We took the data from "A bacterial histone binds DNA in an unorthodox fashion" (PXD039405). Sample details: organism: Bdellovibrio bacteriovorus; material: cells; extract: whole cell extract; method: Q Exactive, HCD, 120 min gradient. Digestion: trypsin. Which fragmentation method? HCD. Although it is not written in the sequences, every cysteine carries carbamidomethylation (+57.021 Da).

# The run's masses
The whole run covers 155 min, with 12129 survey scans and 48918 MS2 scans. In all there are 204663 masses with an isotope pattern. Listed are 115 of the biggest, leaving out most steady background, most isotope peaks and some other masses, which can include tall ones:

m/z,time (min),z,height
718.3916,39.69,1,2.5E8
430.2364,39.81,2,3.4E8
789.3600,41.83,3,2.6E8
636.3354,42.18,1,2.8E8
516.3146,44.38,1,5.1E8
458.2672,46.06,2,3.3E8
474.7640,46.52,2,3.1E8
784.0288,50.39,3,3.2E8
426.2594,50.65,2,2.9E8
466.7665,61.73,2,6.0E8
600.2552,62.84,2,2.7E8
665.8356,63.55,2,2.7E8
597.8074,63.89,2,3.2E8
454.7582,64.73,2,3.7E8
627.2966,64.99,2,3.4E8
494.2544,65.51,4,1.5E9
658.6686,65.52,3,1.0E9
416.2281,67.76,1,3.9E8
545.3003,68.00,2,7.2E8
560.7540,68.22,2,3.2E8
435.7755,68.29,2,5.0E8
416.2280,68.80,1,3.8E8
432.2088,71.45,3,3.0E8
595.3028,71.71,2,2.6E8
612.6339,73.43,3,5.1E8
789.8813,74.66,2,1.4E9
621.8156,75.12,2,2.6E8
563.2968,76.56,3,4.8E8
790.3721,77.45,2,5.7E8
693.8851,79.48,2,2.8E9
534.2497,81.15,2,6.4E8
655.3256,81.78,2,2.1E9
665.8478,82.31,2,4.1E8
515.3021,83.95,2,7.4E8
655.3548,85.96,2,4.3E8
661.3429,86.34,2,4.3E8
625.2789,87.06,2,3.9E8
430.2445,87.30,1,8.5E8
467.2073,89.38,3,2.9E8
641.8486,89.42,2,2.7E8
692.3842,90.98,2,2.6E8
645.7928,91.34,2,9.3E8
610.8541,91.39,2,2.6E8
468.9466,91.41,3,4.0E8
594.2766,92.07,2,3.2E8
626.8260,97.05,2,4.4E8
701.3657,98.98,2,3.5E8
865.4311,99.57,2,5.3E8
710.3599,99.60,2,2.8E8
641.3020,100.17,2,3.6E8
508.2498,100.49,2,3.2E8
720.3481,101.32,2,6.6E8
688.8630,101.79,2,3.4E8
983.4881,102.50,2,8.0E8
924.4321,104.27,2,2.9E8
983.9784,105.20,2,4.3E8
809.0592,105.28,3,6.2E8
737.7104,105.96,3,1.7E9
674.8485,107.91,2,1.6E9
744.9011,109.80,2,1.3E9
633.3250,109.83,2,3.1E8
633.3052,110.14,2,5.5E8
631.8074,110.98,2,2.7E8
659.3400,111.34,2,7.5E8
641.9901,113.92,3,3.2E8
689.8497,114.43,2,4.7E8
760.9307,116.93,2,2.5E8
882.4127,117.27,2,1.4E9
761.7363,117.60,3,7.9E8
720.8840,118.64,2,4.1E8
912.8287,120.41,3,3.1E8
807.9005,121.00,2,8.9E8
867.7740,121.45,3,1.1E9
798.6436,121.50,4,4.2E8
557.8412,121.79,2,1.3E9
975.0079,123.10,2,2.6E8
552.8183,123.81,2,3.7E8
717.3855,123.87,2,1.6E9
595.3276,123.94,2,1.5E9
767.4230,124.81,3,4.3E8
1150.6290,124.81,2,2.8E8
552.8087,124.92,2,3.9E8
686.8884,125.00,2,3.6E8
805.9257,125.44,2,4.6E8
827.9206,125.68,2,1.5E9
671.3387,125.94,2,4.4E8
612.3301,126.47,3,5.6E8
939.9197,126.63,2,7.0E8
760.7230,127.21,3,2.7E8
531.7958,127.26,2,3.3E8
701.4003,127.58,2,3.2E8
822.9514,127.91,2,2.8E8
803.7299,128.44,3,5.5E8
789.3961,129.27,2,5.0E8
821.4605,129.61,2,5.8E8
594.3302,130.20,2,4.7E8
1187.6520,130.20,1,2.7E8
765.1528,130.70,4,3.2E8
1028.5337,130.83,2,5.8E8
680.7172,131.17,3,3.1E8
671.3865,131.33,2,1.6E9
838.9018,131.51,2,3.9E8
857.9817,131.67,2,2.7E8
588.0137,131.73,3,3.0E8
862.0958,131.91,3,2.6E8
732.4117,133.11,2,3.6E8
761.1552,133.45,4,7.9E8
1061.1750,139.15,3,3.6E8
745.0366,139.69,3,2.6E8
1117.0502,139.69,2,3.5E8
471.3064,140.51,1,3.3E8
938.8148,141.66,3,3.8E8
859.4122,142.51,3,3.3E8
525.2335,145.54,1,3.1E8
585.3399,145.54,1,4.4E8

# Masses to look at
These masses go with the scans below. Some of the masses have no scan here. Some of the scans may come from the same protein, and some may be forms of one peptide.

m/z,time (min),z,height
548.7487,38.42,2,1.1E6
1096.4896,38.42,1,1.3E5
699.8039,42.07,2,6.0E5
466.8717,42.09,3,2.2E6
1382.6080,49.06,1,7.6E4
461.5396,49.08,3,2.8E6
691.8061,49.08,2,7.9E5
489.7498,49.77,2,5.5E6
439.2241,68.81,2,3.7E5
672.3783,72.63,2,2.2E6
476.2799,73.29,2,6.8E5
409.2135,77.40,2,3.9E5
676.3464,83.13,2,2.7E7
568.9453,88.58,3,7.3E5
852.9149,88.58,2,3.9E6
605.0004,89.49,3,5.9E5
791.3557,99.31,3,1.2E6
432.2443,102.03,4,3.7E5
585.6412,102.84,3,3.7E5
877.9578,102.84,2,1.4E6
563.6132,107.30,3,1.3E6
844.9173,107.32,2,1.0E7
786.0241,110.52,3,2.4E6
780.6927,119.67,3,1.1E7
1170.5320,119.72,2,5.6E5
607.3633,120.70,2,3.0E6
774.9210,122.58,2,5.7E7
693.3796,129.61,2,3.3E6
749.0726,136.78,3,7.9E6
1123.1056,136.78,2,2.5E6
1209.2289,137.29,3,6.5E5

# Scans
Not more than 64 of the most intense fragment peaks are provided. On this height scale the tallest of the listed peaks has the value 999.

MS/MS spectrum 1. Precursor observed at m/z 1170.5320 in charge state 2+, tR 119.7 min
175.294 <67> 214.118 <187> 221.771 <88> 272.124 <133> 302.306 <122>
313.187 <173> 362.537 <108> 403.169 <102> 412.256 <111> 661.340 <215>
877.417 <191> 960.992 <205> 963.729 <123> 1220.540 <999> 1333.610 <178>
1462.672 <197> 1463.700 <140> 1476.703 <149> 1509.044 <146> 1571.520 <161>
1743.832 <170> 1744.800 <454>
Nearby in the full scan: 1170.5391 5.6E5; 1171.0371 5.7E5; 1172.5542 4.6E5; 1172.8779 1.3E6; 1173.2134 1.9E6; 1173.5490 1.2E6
Top candidate: GVDMVVNYELPMDSESYVHR
How sure: very likely, 90%
Annotation: y10 1220.540, y5 661.340, y12 1462.672, y7 877.417, internal VN 214.118, y11 1333.610, internal VVN 313.187, b3 272.124, b4 403.169

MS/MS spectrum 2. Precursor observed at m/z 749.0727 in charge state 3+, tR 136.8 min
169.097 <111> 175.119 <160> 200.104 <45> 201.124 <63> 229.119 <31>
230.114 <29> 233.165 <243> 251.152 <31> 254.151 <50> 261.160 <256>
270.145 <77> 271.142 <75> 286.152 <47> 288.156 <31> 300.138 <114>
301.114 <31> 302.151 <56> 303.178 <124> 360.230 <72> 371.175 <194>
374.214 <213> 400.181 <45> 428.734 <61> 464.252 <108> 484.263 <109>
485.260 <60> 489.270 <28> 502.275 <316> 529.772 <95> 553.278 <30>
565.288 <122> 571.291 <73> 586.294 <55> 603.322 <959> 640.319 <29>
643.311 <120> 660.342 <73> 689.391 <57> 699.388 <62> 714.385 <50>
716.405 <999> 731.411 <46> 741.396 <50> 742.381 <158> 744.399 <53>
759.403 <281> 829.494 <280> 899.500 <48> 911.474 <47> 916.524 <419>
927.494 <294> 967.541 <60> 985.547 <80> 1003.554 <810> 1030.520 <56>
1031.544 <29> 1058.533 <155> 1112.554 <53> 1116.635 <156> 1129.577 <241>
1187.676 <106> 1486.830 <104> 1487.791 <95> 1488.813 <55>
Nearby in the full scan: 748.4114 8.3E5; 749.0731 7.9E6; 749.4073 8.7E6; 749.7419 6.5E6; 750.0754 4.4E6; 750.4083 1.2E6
Top candidate: FLVENGVPAMAISSLLTQAQR
How sure: near certain, 99%
Annotation: y6 716.405, b5 603.322, y9 1003.554, y8 916.524, y4 502.275, b9 927.494, b7 759.403, y7 829.494, b2 261.160, a2 233.165, b11 1129.577, y3 374.214, internal PAMA 371.175, y1 175.119, b7-NH3 742.381, y10 1116.635, b10 1058.533, y2 303.178, b6-NH3 643.311, internal PAM 300.138, internal PA 169.097, y4-H2O 484.263, y11 1187.676, y14 1486.830, y9-H2O 985.547, internal ISS-H2O 270.145, internal NGV 271.142, b6 660.342, internal PAMAIS 571.291, b3 360.230, internal IS 201.124, y6-NH3 699.388, b5-NH3 586.294, b11-NH3 1112.554, b7-H2O 741.396, internal GVP 254.151, y8-NH3 899.500, y2-NH3 286.152, a7 731.411, internal VENG 400.181, internal QA 200.104, internal VE 229.119, internal ENG 301.114, internal ISS 288.156, internal TQ 230.114, b4 489.270

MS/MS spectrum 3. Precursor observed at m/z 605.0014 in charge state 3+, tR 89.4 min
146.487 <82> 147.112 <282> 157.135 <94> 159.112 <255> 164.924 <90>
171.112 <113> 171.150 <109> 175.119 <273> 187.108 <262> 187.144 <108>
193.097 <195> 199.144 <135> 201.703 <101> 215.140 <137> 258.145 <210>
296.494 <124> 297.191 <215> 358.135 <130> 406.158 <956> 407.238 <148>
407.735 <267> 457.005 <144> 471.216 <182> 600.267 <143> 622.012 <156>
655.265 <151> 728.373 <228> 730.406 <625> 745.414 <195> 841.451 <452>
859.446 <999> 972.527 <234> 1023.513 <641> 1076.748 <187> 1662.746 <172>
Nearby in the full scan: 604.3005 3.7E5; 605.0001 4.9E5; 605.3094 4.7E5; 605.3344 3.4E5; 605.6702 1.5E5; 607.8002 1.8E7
Top candidate: HKIEIGYLENDQLLK
How sure: very likely, 90%
Annotation: y7 859.446, y6 730.406, b7 841.451, y1 147.112, y8 972.527, internal NDQL 471.216, internal NDQ 358.135, y3^2 187.144

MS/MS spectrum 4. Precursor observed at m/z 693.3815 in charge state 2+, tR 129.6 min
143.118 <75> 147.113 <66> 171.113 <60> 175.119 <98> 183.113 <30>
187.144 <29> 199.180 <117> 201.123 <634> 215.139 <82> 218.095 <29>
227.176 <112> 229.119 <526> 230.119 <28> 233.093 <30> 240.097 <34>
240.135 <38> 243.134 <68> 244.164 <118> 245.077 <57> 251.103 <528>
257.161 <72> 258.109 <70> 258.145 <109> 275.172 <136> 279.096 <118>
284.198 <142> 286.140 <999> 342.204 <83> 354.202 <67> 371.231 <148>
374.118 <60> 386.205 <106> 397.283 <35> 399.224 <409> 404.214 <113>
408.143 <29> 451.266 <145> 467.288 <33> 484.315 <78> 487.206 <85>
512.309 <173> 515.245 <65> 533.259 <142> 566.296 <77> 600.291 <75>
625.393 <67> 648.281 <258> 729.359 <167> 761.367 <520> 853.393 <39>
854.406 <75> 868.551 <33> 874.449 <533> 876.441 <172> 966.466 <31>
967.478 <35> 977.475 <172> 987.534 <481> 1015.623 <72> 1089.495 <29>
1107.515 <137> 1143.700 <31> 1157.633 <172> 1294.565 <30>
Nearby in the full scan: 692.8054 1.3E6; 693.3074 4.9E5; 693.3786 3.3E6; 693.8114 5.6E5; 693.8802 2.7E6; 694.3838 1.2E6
Top candidate: DLGLLIIDEEQK
How sure: near certain, 99%
Annotation: b3 286.140, a2 201.123, y7 874.449, b2 229.119, y6 761.367, y8 987.534, b4 399.224, y5 648.281, b5 512.309, y10 1157.633, a4 371.231, internal LGL 284.198, y4 533.259, y2 275.172, internal LL-CO 199.180, y3 404.214, internal LL 227.176, a3 258.145, y3-H2O 386.205, internal IDEE 487.206, internal IID 342.204, a5 484.315, internal LG-CO 143.118, y2-H2O 257.161, internal EQ 258.109, b6 625.393, y1 147.113, y4-H2O 515.245, internal LG 171.113, internal DEE 374.118, internal DE 245.077, internal LGLL 397.283, internal EQ-H2O 240.097
Apparently also in the isolation window: DYETFYDYLR (2+, m/z 692.81): y1 175.119, b2 279.096, b3 408.143, y3 451.266, y4 566.296, y5 729.359, y7 977.475

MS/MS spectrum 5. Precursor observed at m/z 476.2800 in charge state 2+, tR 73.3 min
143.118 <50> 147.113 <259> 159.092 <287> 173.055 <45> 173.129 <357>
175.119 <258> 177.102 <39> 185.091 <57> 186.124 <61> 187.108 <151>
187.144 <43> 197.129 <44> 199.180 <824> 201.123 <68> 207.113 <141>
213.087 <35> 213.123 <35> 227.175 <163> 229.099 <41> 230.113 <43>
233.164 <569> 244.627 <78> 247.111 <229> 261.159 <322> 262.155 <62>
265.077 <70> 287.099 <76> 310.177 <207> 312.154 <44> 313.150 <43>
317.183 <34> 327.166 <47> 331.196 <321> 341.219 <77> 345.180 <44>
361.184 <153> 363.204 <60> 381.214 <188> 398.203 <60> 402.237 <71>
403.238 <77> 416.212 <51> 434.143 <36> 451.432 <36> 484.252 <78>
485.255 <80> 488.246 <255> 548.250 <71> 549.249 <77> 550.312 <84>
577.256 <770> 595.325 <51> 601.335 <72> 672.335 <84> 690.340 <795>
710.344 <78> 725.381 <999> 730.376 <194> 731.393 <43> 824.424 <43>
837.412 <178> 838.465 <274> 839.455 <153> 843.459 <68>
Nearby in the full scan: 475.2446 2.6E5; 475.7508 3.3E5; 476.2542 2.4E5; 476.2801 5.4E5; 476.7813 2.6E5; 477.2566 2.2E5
Top candidate: LLGSSIAYK
How sure: very likely, 95%
Annotation: y7 725.381, a2 199.180, y8 838.465, y1 147.113, y2 310.177, y3 381.214, b2 227.175, y3-H2O 363.204, internal LGSS 345.180

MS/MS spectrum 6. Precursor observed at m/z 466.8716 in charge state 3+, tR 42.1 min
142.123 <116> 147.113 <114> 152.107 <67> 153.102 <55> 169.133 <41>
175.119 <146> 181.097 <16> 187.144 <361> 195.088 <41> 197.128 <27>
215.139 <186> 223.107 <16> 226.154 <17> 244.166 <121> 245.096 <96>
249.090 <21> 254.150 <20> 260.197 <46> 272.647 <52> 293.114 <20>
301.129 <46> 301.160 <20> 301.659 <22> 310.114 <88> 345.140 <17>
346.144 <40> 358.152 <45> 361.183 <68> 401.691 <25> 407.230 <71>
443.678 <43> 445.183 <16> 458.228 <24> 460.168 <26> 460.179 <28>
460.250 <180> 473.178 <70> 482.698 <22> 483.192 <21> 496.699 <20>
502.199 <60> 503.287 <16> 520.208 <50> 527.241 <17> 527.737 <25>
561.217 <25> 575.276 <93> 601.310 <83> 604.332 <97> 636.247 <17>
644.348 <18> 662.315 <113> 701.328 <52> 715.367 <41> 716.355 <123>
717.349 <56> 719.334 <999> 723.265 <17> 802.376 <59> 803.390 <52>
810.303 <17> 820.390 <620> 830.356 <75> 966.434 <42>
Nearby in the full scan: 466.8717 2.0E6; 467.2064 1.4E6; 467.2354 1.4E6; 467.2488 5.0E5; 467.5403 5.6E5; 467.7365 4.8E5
Top candidate: PM[Oxidation]TSSYDGHYPK
How sure: very likely, 90%
Annotation: y2 244.166, y1 147.113, b2 245.096, y5 601.310, y3 407.230, b5-H2O 502.199, y4^2 272.647, b5 520.208, y8 966.434, b3 346.144, y5^2 301.160, b9^2 496.699, y9^2 527.241, y2-H2O 226.154, b2-CH4SO 181.097

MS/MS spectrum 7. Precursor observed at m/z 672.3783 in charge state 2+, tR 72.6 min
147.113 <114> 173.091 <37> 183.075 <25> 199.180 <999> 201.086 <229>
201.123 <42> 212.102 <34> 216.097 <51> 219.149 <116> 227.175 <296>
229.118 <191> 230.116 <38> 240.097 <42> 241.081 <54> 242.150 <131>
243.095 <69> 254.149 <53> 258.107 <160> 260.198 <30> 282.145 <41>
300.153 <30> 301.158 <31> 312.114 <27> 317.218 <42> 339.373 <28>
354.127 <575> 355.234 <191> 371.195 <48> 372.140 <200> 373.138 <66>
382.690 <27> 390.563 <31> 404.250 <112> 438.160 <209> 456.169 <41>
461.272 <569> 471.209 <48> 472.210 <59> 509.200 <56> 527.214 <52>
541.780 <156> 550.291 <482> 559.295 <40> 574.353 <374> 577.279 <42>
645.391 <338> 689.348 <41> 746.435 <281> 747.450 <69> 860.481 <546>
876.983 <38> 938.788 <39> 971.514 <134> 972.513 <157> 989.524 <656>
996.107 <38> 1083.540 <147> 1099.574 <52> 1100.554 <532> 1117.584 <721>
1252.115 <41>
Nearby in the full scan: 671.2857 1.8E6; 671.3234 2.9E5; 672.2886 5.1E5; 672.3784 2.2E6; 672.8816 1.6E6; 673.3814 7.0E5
Top candidate: IIQENTALGSGIK
How sure: near certain, 99%
Annotation: a2 199.180, y11 1117.584, y10 989.524, y5 461.272, y9 860.481, y11-NH3 1100.554, y11-H2O^2 550.291, y6 574.353, y7 645.391, b2 227.175, y8 746.435, b3 355.234, internal QE 258.107, y10-H2O 13C 972.513, y10-H2O 971.514, internal IQ 242.150, y1 147.113, y4 404.250, y11-H2O 1099.574, internal NT 216.097, internal IQE 371.195, y3 317.218, internal QE-H2O 240.097, y11^2 559.295, internal TA 173.091, y2 260.198

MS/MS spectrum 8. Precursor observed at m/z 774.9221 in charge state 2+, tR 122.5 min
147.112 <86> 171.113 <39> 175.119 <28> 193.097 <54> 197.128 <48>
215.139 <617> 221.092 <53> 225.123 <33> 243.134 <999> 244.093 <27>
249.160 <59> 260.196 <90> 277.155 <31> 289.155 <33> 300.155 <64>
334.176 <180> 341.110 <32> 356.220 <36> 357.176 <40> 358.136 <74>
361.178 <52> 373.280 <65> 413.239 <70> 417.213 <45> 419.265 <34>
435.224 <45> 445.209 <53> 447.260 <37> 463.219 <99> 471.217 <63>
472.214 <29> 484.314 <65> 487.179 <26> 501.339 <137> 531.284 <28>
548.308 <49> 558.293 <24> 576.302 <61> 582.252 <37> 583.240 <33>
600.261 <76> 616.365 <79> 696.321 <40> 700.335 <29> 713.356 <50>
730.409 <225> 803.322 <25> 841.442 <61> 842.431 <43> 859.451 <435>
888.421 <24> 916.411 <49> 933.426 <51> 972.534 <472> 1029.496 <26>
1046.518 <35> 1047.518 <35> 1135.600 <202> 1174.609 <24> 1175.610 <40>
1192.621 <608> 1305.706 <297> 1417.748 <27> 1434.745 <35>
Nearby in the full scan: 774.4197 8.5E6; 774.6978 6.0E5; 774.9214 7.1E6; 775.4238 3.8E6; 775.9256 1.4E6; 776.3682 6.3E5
Top candidate: IEIGYLENDQLLK isolated at M+1
How sure: near certain, 99%
Annotation: b2 243.134, a2 215.139, y10 1192.621, y8 972.534, y7 859.451, y11 1305.706, y6 730.409, y9 1135.600, internal IGY 334.176, y4 501.339, internal EIGY 463.219, y2 260.196, y1 147.112, y5 616.365, internal NDQ 358.136, b4 413.239, y4-NH3 484.314, y3 373.280, internal EIG 300.155, internal NDQL 471.217, b5 576.302, y7-H2O 841.442, internal YL-CO 249.160, internal GY-CO 193.097, internal GY 221.092, a5 548.308, y7-NH3 842.431, y10-H2O 13C 1175.610, internal LEN 357.176, internal IG 171.113, internal IGYL 447.260, b3 356.220, y12 1434.745, b2-H2O 225.123, internal YL 277.155, internal EN 244.093, internal ENDQ 487.179, b9-H2O 1029.496, b5-H2O 558.293, y10-H2O 1174.609

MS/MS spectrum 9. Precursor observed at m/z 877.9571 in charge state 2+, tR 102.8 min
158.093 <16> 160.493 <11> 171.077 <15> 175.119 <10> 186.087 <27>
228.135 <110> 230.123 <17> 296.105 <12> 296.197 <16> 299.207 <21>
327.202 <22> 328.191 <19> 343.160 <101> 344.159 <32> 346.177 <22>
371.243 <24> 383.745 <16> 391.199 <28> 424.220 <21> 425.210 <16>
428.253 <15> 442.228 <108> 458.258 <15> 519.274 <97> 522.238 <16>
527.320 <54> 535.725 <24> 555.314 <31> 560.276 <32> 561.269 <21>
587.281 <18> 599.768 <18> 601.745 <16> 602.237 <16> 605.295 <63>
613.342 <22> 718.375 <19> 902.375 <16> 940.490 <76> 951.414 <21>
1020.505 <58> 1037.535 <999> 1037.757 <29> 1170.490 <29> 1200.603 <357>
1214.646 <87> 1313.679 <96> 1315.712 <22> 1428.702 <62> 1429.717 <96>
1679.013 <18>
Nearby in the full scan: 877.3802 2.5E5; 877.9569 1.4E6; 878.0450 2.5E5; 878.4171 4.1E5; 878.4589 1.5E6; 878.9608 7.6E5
Top candidate: GGIVDIYPPTENQPVR
How sure: near certain, 99%
Annotation: y9 1037.535, y10 1200.603, b3 228.135, b5 442.228, y9^2 519.274, y11 1313.679, y12 13C 1429.717, y8 940.490, y12 1428.702, y9-NH3 1020.505, a6 527.320, b6 555.314, y3 371.243, b4 327.202, y5 613.342, b5-H2O 424.220, a4 299.207, b7 718.375, y1-NH3 158.093, y1 175.119

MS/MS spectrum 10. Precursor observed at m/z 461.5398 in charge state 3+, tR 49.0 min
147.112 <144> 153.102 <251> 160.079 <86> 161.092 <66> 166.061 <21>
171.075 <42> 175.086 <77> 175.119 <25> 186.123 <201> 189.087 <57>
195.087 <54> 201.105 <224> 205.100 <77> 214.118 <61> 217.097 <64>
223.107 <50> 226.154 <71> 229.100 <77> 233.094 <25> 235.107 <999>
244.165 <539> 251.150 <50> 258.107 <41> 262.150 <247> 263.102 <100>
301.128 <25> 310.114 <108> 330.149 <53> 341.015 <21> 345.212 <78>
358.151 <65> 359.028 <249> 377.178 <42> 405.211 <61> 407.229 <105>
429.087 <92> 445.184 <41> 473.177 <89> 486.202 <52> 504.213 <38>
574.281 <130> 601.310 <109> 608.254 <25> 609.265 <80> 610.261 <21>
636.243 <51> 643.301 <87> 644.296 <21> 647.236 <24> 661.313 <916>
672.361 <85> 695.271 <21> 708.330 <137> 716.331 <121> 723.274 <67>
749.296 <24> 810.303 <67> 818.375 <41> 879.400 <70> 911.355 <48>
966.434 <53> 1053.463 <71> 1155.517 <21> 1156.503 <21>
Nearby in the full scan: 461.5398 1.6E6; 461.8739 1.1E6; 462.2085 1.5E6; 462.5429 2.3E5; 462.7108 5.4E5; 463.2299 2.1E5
Relative to scan 6, this peptide measures about 16.00 Da lighter. Shared peaks include that scan's y1, y2, y3, y5 and y8. Moved by the same mass: scan 6's b2 to 229.100, b3 to 330.149, b5 to 504.213.
Top candidate: PMTSSYDGHYPK
How sure: near certain, 99%
Annotation: y2 244.165, a2 201.105, y1 147.112, y6 716.331, y5 601.310, internal DGH 310.114, y3 407.229, internal YDGH 473.177, b2 229.100, y9 1053.463, y2-H2O 226.154, y7 879.400, internal GHY 358.151, b3 330.149, y8 966.434, b5-H2O 486.202, b5 504.213

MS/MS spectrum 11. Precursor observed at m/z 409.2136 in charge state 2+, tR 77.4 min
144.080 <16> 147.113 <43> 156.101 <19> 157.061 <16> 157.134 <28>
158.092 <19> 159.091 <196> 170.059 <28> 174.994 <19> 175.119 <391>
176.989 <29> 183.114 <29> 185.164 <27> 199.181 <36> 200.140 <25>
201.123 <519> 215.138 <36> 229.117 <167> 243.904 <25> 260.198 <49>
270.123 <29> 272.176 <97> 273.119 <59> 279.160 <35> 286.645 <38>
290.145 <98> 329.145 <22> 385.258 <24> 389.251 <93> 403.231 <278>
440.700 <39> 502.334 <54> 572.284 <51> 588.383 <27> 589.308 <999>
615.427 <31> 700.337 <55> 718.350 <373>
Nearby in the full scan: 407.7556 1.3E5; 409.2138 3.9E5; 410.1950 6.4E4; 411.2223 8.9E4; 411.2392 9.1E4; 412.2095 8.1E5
Top candidate: no reliable match

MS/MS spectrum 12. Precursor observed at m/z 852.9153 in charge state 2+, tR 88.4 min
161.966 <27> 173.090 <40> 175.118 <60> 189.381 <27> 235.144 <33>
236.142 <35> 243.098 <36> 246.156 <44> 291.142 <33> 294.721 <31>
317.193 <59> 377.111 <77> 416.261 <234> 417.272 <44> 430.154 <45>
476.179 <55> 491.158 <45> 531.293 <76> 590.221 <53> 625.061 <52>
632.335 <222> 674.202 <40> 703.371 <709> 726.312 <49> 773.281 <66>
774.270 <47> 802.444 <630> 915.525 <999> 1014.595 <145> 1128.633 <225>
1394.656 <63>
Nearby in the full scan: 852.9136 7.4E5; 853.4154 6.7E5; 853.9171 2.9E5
Top candidate: AENDM[Oxidation]NVLVATDVAAR
How sure: near certain, 99%
Annotation: y9 915.525, y7 703.371, y8 802.444, y4 416.261, y11 1128.633, y6 632.335, y10 1014.595, internal NDM[Oxidation] 377.111, y5 531.293, b7-NH3 773.281, y1 175.118, y3 317.193, internal DM[Oxidation]NV 476.179, b4 430.154, internal NDM[Oxidation]N 491.158, y2 246.156, b6-NH3 674.202, a2 173.090

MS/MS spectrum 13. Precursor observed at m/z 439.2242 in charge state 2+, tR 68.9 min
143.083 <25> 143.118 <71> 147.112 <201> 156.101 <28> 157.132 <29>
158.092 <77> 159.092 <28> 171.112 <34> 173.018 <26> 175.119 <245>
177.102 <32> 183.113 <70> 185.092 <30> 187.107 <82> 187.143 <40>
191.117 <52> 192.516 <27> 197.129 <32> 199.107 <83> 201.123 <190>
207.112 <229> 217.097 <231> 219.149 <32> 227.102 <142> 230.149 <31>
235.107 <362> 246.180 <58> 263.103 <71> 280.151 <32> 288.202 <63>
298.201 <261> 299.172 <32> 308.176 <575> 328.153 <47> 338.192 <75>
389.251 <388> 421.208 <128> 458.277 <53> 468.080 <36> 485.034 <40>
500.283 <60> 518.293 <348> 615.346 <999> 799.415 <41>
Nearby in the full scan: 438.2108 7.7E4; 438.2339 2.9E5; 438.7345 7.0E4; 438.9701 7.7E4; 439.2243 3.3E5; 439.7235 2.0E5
Top candidate: FDPETIR
How sure: near certain, 99%
Annotation: y5 615.346, y5^2 308.176, y3 389.251, a2 235.107, y4 518.293, y1 175.119, internal PE 227.102, internal PE-CO 199.107, y1-NH3 158.092, b2 263.103, y2 288.202, y4-H2O 500.283, internal PET 328.153, y5-H2O^2 299.172

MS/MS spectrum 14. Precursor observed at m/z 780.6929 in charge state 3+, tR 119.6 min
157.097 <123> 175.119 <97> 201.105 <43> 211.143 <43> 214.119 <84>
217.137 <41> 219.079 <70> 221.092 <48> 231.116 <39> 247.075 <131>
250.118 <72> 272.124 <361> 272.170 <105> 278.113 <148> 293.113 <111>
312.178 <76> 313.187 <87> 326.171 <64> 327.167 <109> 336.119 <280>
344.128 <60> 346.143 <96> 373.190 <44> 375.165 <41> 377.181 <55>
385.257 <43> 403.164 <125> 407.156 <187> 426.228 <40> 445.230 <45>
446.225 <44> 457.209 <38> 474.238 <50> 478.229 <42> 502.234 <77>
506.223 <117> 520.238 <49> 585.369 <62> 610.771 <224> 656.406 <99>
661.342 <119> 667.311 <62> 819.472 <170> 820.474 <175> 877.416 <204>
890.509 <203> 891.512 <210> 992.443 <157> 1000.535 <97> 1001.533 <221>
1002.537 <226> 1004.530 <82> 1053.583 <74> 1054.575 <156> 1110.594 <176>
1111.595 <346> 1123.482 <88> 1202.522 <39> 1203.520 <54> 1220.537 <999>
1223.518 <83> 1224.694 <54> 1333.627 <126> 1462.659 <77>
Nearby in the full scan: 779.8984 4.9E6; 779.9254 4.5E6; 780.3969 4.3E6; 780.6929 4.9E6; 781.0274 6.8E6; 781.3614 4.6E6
The same neutral mass as scan 1, at another charge and at about the same time. The peaks in common include that scan's b3, b4, y5, y7, y10, y11 and y12.
Top candidate: GVDMVVNYELPMDSESYVHR
How sure: near certain, 99%
Annotation: y10 1220.537, b3 272.124, y10^2 610.771, y7 877.416, internal NYE 407.156, y8 992.443, y11 1333.627, b4 403.164, b2 157.097, y5 661.342, internal VNYE 506.223, y1 175.119, internal VDM 346.143, y9 1123.482, internal VVN 313.187, b5 502.234, y12 1462.659, y2 312.178, y11^2 667.311, internal PMD 344.128, internal VNY 377.181, y10-NH3 1203.520, a5 474.238, internal NYEL 520.238, y10-H2O 1202.522, internal LPMD 457.209

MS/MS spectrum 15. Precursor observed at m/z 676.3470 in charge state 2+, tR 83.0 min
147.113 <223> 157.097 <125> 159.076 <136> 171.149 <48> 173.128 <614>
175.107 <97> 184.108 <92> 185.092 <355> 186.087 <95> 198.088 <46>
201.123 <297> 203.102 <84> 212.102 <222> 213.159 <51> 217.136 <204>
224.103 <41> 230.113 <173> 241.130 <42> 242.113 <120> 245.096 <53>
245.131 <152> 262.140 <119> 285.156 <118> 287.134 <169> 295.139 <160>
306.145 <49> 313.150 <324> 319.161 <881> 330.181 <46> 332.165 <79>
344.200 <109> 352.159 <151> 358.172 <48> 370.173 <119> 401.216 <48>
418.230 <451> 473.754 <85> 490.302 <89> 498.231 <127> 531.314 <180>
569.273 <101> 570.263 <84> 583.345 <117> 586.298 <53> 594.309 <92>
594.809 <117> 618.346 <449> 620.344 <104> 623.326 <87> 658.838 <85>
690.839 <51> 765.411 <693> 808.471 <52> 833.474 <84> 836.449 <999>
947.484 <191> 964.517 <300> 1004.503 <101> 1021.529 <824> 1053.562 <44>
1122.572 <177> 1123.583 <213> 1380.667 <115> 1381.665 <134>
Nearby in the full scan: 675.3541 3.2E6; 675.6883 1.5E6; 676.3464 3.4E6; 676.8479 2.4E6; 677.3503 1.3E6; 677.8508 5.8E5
Top candidate: AGTTGQAFSLVGDK
How sure: near certain, 99%
Annotation: y8 836.449, y3 319.161, y10 1021.529, y7 765.411, internal SL-CO 173.128, y4 418.230, y6 618.346, internal TT-H2O 185.092, b4-H2O 313.150, y9 964.517, internal SL 201.123, y1 147.113, b3-H2O 212.102, y11 13C 1123.583, y9-NH3 947.484, y5 531.314, y11 1122.572, b3 230.113, internal TGQ 287.134, internal GT 159.076, b6-H2O 498.231, internal VG 157.097, y2 262.140, b5-H2O 370.173, b7-H2O 569.273, y10-NH3 1004.503, internal TT-CO 175.107, internal GQ 186.087, y9-H2O^2 473.754, internal TT 203.102, internal LV 213.159, internal AFS 306.145, internal TGQA 358.172

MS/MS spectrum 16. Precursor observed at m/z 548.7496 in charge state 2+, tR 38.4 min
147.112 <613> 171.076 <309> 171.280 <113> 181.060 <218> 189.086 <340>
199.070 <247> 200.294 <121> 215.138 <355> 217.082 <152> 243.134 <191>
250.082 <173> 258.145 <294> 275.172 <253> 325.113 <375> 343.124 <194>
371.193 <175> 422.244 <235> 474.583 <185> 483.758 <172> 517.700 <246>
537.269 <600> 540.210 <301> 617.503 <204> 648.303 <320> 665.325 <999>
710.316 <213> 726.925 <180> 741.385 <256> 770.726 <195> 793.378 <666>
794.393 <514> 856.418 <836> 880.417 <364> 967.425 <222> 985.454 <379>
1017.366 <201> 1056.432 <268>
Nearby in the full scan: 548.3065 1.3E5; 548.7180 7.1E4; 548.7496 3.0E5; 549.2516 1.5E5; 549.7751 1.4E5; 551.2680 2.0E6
Top candidate: ESSGAQDFQK
How sure: near certain, 99%
Annotation: y5 665.325, y7 793.378, y1 147.112, y4 537.269, y8 880.417, a2 189.086, y5-NH3 648.303, y2-NH3 258.145, y2 275.172, b2-H2O 199.070, y3 422.244, b4-H2O 343.124, b2 217.082

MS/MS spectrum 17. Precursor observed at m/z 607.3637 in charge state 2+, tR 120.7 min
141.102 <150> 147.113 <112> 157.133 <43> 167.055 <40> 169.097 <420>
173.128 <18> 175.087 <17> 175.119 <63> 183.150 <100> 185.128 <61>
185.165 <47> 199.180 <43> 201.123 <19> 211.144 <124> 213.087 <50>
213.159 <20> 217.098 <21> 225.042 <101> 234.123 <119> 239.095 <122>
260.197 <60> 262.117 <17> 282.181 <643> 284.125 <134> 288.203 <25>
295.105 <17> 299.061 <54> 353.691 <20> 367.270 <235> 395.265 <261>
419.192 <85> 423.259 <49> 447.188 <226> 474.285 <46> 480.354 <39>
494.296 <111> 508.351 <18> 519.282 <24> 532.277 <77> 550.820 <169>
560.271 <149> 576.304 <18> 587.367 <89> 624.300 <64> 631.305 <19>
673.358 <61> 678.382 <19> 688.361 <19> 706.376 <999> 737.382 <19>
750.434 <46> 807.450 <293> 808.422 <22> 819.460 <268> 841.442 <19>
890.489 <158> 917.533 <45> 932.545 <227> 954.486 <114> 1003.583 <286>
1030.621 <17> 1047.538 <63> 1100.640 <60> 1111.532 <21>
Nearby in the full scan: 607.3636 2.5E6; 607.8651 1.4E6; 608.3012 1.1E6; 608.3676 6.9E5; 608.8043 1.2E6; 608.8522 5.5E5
Top candidate: IPALIPDAYIK
How sure: near certain, 99%
Annotation: y6 706.376, b3 282.181, internal PA 169.097, y9 1003.583, y7 819.460, b4 395.265, a4 367.270, y8 932.545, internal PDAY 447.188, y10^2 550.820, internal PA-CO 141.102, internal PDAYI 560.271, internal PDA 284.125, b2 211.144, y1 147.113, y4 494.296, a2 183.150, internal AL 185.128, y2 260.197, y10 1100.640, internal PD 213.087, y3 423.259, internal AL-CO 157.133, a5 480.354, y6^2 353.691, y6-H2O 688.361, b5 508.351
Apparently also in the isolation window: NFM[Oxidation]GYLWIR (2+, m/z 608.30): y1 175.119, b2 262.117, y2 288.203, y3 474.285, y4 587.367, y5 750.434, y6 807.450, y7 954.486

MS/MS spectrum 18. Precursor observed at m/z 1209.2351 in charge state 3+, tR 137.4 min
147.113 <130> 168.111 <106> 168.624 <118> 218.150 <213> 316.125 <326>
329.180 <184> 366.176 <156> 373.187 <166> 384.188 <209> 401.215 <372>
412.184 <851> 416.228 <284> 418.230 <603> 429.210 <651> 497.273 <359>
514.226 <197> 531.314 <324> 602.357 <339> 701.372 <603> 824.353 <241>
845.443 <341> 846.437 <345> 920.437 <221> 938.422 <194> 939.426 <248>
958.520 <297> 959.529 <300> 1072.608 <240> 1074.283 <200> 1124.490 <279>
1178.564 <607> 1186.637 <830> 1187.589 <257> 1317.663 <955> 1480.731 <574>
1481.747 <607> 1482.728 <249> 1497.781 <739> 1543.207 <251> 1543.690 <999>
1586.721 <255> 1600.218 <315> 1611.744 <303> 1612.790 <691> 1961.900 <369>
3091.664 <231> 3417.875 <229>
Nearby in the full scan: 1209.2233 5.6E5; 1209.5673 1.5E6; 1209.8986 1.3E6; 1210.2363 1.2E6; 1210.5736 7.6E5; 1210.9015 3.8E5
Top candidate: GSGNILGEEQSGHVNSVGYEMYMDLLNEALAEAK
How sure: very likely, 90%
Annotation: y12 1317.663, b5-NH3 412.184, y11 1186.637, b5 429.210, y13 13C 1481.747, y4 418.230, y13 1480.731, a5 401.215, y8 845.443, y6 602.357, b4 316.125, y5 531.314, y9 13C 959.529, y9 958.520, y2 218.150, y3-H2O 329.180, y1 147.113

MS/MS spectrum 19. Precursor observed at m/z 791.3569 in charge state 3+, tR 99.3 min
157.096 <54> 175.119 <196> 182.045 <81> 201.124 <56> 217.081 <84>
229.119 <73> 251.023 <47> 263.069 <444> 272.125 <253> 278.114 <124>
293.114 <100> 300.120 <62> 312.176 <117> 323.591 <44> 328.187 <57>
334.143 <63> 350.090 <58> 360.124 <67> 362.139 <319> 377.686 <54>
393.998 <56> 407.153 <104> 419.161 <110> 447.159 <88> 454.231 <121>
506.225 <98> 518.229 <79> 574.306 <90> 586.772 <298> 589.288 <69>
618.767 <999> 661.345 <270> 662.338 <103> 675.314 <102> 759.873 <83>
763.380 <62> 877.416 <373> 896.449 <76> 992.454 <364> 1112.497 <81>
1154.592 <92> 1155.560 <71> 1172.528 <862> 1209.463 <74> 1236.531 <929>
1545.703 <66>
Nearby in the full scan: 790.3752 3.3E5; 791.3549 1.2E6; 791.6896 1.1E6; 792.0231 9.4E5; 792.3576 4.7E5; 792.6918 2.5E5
Against scan 14, the neutral mass is about 31.99 Da heavier. Recurring here: scan 14's b2, b3, y1, y2, y5, y7 and y8.
Top candidate: GVDM[Oxidation]VVNYELPM[Oxidation]DSESYVHR
How sure: near certain, 99%
Annotation: y10^2 618.767, y10 1236.531, y10-CH4SO 1172.528, internal DM[Oxidation] 263.069, y7 877.416, y8 992.454, internal VDM[Oxidation] 362.139, y10-CH4SO^2 586.772, y5 661.345, b3 272.125, y1 175.119, internal NY 278.114, b5-CH4SO 454.231, y2 312.176, b4 419.161, y11^2 675.314, internal YE 293.114, internal VNYE 506.225, y4 574.306, internal SE 217.081, b5 518.229, internal PM[Oxidation]D 360.124, b2 157.096

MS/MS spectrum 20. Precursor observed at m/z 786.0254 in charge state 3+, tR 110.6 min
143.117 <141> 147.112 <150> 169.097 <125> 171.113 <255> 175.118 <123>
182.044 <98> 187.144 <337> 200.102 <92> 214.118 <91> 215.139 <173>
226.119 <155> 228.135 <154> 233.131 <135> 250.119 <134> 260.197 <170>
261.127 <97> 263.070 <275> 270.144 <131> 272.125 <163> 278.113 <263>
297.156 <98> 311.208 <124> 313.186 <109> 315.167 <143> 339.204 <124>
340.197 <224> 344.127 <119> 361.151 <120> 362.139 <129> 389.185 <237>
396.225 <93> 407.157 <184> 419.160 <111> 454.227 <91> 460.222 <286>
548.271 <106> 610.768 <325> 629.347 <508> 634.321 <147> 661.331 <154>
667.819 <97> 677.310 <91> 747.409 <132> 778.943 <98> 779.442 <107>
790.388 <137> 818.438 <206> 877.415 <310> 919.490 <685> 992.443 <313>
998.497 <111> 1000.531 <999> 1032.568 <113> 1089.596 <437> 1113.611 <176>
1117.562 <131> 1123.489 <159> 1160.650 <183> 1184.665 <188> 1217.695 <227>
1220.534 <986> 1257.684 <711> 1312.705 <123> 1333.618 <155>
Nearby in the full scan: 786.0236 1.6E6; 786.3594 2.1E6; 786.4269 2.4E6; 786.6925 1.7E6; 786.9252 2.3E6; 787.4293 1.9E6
Against scan 19, this peptide measures about 15.99 Da lighter. Recurring here: that scan's b3, b4, y1, y5, y7 and y8. Moved by the same mass, divided by the ion's charge: that scan's y10 to 1220.534, y10^2 to 610.768.
Top candidate: GVDM[Oxidation]VVNYELPMDSESYVHR
How sure: near certain, 99%
Annotation: y10 1220.534, y10^2 610.768, y8 992.443, y7 877.415, internal M[Oxidation]VVN 460.222, internal NYE 407.157, b3 272.125, y9 1123.489, y11 1333.618, y5 661.331, y6 790.388, internal VDM[Oxidation] 362.139, y1 175.118, internal PMD 344.127, b4 419.160, internal VVN 313.186, b5-CH4SO 454.227
Apparently also in the isolation window: VAGSPAGITALQMDIK (2+, m/z 786.43): y1 147.112, b2 171.113, b3 228.135, y2 260.197, b4 315.167, y5 634.321, y6 747.409, y7 818.438, y8 919.490, y9 1032.568, y10 1089.596, y12 1257.684

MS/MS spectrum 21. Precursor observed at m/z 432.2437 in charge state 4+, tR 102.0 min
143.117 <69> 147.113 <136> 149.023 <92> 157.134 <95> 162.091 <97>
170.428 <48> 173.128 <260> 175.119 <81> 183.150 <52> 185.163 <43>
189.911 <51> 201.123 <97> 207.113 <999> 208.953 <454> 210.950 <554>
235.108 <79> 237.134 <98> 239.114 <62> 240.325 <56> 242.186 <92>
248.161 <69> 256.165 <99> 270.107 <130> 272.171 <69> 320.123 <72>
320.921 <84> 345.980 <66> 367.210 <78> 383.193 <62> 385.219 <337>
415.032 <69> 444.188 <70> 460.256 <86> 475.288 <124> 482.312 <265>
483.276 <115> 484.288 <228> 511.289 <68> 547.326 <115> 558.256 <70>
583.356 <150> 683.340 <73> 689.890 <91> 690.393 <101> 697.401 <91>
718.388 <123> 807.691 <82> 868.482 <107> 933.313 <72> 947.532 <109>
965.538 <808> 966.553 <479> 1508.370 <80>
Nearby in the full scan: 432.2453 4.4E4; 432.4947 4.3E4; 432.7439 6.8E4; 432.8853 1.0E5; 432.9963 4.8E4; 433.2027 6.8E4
Top candidate: LSFGDLKPGDLVVHTK
How sure: near certain, 99%
Annotation: y9 965.538, y3 385.219, a2 173.128, y4 484.288, y5 583.356, y1 147.113, internal PGD 270.107, y9^2 483.276, y10^2 547.326, y9-H2O 947.532, y8 868.482, y13^2 13C 690.393, b2 201.123, y13^2 689.890, y13^3 460.256, y3-H2O 367.210, internal FGD 320.123, y2 248.161, internal PGDL 383.193

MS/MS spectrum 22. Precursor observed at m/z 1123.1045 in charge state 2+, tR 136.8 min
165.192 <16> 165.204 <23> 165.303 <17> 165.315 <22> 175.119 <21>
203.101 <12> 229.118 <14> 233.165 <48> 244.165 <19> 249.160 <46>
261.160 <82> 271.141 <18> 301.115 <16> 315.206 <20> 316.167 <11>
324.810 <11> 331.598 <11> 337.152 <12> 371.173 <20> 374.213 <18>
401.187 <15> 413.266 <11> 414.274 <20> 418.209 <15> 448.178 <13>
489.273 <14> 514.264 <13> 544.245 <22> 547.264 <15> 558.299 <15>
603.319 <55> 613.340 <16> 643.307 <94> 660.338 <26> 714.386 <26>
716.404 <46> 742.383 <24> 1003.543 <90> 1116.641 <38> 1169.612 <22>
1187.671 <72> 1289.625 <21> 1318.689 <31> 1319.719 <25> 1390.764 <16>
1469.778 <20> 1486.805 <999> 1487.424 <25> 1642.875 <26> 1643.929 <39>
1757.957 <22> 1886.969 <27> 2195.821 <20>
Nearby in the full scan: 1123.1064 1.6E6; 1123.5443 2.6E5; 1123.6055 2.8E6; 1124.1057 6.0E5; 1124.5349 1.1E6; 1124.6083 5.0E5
Same neutral mass as scan 2, at another charge and at about the same time. Shared peaks include scan 2's b6, y1, y3, y6, y9, y10, y11 and y14.
Top candidate: FLVENGVPAMAISSLLTQAQR
How sure: near certain, 99%
Annotation: y14 1486.805, b6-NH3 643.307, y9 1003.543, b2 261.160, y11 1187.671, b5 603.319, a2 233.165, y6 716.404, y10 1116.641, y12 1318.689, b16 1642.875, b6 660.338, b7-NH3 742.383, y1 175.119, y14-NH3 1469.778, internal PAMA 371.173, y3 374.213, internal NGV 271.141, internal ENG 301.115, internal VE 229.118, b4 489.273, internal MAI 316.167

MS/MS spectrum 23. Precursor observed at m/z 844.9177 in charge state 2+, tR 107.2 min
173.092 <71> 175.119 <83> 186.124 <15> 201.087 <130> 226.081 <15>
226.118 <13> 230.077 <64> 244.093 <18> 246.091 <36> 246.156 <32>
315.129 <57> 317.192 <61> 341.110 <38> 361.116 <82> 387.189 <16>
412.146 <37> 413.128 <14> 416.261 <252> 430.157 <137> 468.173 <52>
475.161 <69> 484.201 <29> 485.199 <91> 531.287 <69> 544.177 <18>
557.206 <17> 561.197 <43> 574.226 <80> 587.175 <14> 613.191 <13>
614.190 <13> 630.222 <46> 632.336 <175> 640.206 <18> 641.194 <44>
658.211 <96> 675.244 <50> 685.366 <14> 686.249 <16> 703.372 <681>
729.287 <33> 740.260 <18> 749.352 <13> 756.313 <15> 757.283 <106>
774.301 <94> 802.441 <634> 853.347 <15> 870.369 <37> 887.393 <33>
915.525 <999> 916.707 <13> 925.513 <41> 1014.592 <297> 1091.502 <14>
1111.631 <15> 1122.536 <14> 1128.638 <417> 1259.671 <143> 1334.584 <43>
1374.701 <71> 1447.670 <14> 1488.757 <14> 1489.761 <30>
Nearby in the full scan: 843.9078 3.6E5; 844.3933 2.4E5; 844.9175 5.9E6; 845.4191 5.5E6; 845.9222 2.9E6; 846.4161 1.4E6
Relative to scan 12, the neutral mass is about 16.00 Da lighter. Recurring here: scan 12's y4, y5, y6, y7, y8, y9, y10 and y11.
Top candidate: AENDMNVLVATDVAAR
How sure: near certain, 99%
Annotation: y9 915.525, y7 703.372, y8 802.441, y11 1128.638, y10 1014.592, y4 416.261, y6 632.336, y12 1259.671, b4 430.157, b2 201.087, b7-NH3 757.283, b6-NH3 658.211, b7 774.301, y1 175.119, internal NDM 361.116, y13 1374.701, a2 173.092, internal NDMN 475.161, y5 531.287, internal ND 230.077, y3 317.192, b3 315.129, b6 675.244, b5 561.197, b4-H2O 412.146, b8-NH3 870.369, internal MN 246.091, b8 887.393, y2 246.156, internal EN 244.093, internal VATD 387.189, internal EN-H2O 226.081, b4-NH3 413.128, y7-H2O 685.366, y14 1488.757

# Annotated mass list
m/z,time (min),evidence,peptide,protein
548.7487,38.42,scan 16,ESSGAQDFQK,mfd
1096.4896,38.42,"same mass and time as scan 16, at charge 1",ESSGAQDFQK,mfd
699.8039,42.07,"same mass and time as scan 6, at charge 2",PM[Oxidation]TSSYDGHYPK,rhlB
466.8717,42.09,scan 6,PM[Oxidation]TSSYDGHYPK,rhlB
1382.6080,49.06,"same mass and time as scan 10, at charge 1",PMTSSYDGHYPK,rhlB
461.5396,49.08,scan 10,PMTSSYDGHYPK,rhlB
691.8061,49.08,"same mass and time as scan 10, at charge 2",PMTSSYDGHYPK,rhlB
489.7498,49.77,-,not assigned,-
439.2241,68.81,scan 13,FDPETIR,mfd
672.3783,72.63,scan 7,IIQENTALGSGIK,mfd
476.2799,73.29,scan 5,LLGSSIAYK,mfd
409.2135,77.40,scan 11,not assigned,-
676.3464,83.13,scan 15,AGTTGQAFSLVGDK,rhlB
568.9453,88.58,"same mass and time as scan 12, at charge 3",AENDM[Oxidation]NVLVATDVAAR,rhlB
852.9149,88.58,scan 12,AENDM[Oxidation]NVLVATDVAAR,rhlB
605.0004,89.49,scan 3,HKIEIGYLENDQLLK,rhlB
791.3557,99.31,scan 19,GVDM[Oxidation]VVNYELPM[Oxidation]DSESYVHR,rhlB
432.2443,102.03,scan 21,LSFGDLKPGDLVVHTK,mfd
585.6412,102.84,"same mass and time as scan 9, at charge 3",GGIVDIYPPTENQPVR,mfd
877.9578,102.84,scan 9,GGIVDIYPPTENQPVR,mfd
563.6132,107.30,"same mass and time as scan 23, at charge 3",AENDMNVLVATDVAAR,rhlB
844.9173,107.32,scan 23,AENDMNVLVATDVAAR,rhlB
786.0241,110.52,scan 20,GVDM[Oxidation]VVNYELPMDSESYVHR,rhlB
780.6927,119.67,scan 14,GVDMVVNYELPMDSESYVHR,rhlB
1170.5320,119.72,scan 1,GVDMVVNYELPMDSESYVHR,rhlB
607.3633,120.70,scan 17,IPALIPDAYIK,mfd
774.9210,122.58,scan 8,IEIGYLENDQLLK isolated at M+1,rhlB
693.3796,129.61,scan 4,DLGLLIIDEEQK,mfd
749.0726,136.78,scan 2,FLVENGVPAMAISSLLTQAQR,rhlB
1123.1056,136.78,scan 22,FLVENGVPAMAISSLLTQAQR,rhlB
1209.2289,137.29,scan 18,GSGNILGEEQSGHVNSVGYEMYMDLLNEALAEAK,mfd

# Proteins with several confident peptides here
- Scans 1, 2, 3, 6, 8, 10, 12, 14, 15, 19, 20, 22 and 23: 7 peptides of ATP-dependent RNA helicase (rhlB, Q6MHS8). These scans cover residues 281-301, 310-325, 331-350, 357-370, 384-398 and 402-413 of its 549 residues.
- Scans 4, 5, 7, 9, 13, 16, 17, 18 and 21: 9 peptides of Transcription-repair-coupling factor (mfd, Q6MGN1). These scans cover residues 178-193, 494-503, 508-523, 747-767, 827-833, 966-978, 988-1021 and 1038-1048 of its 1172 residues.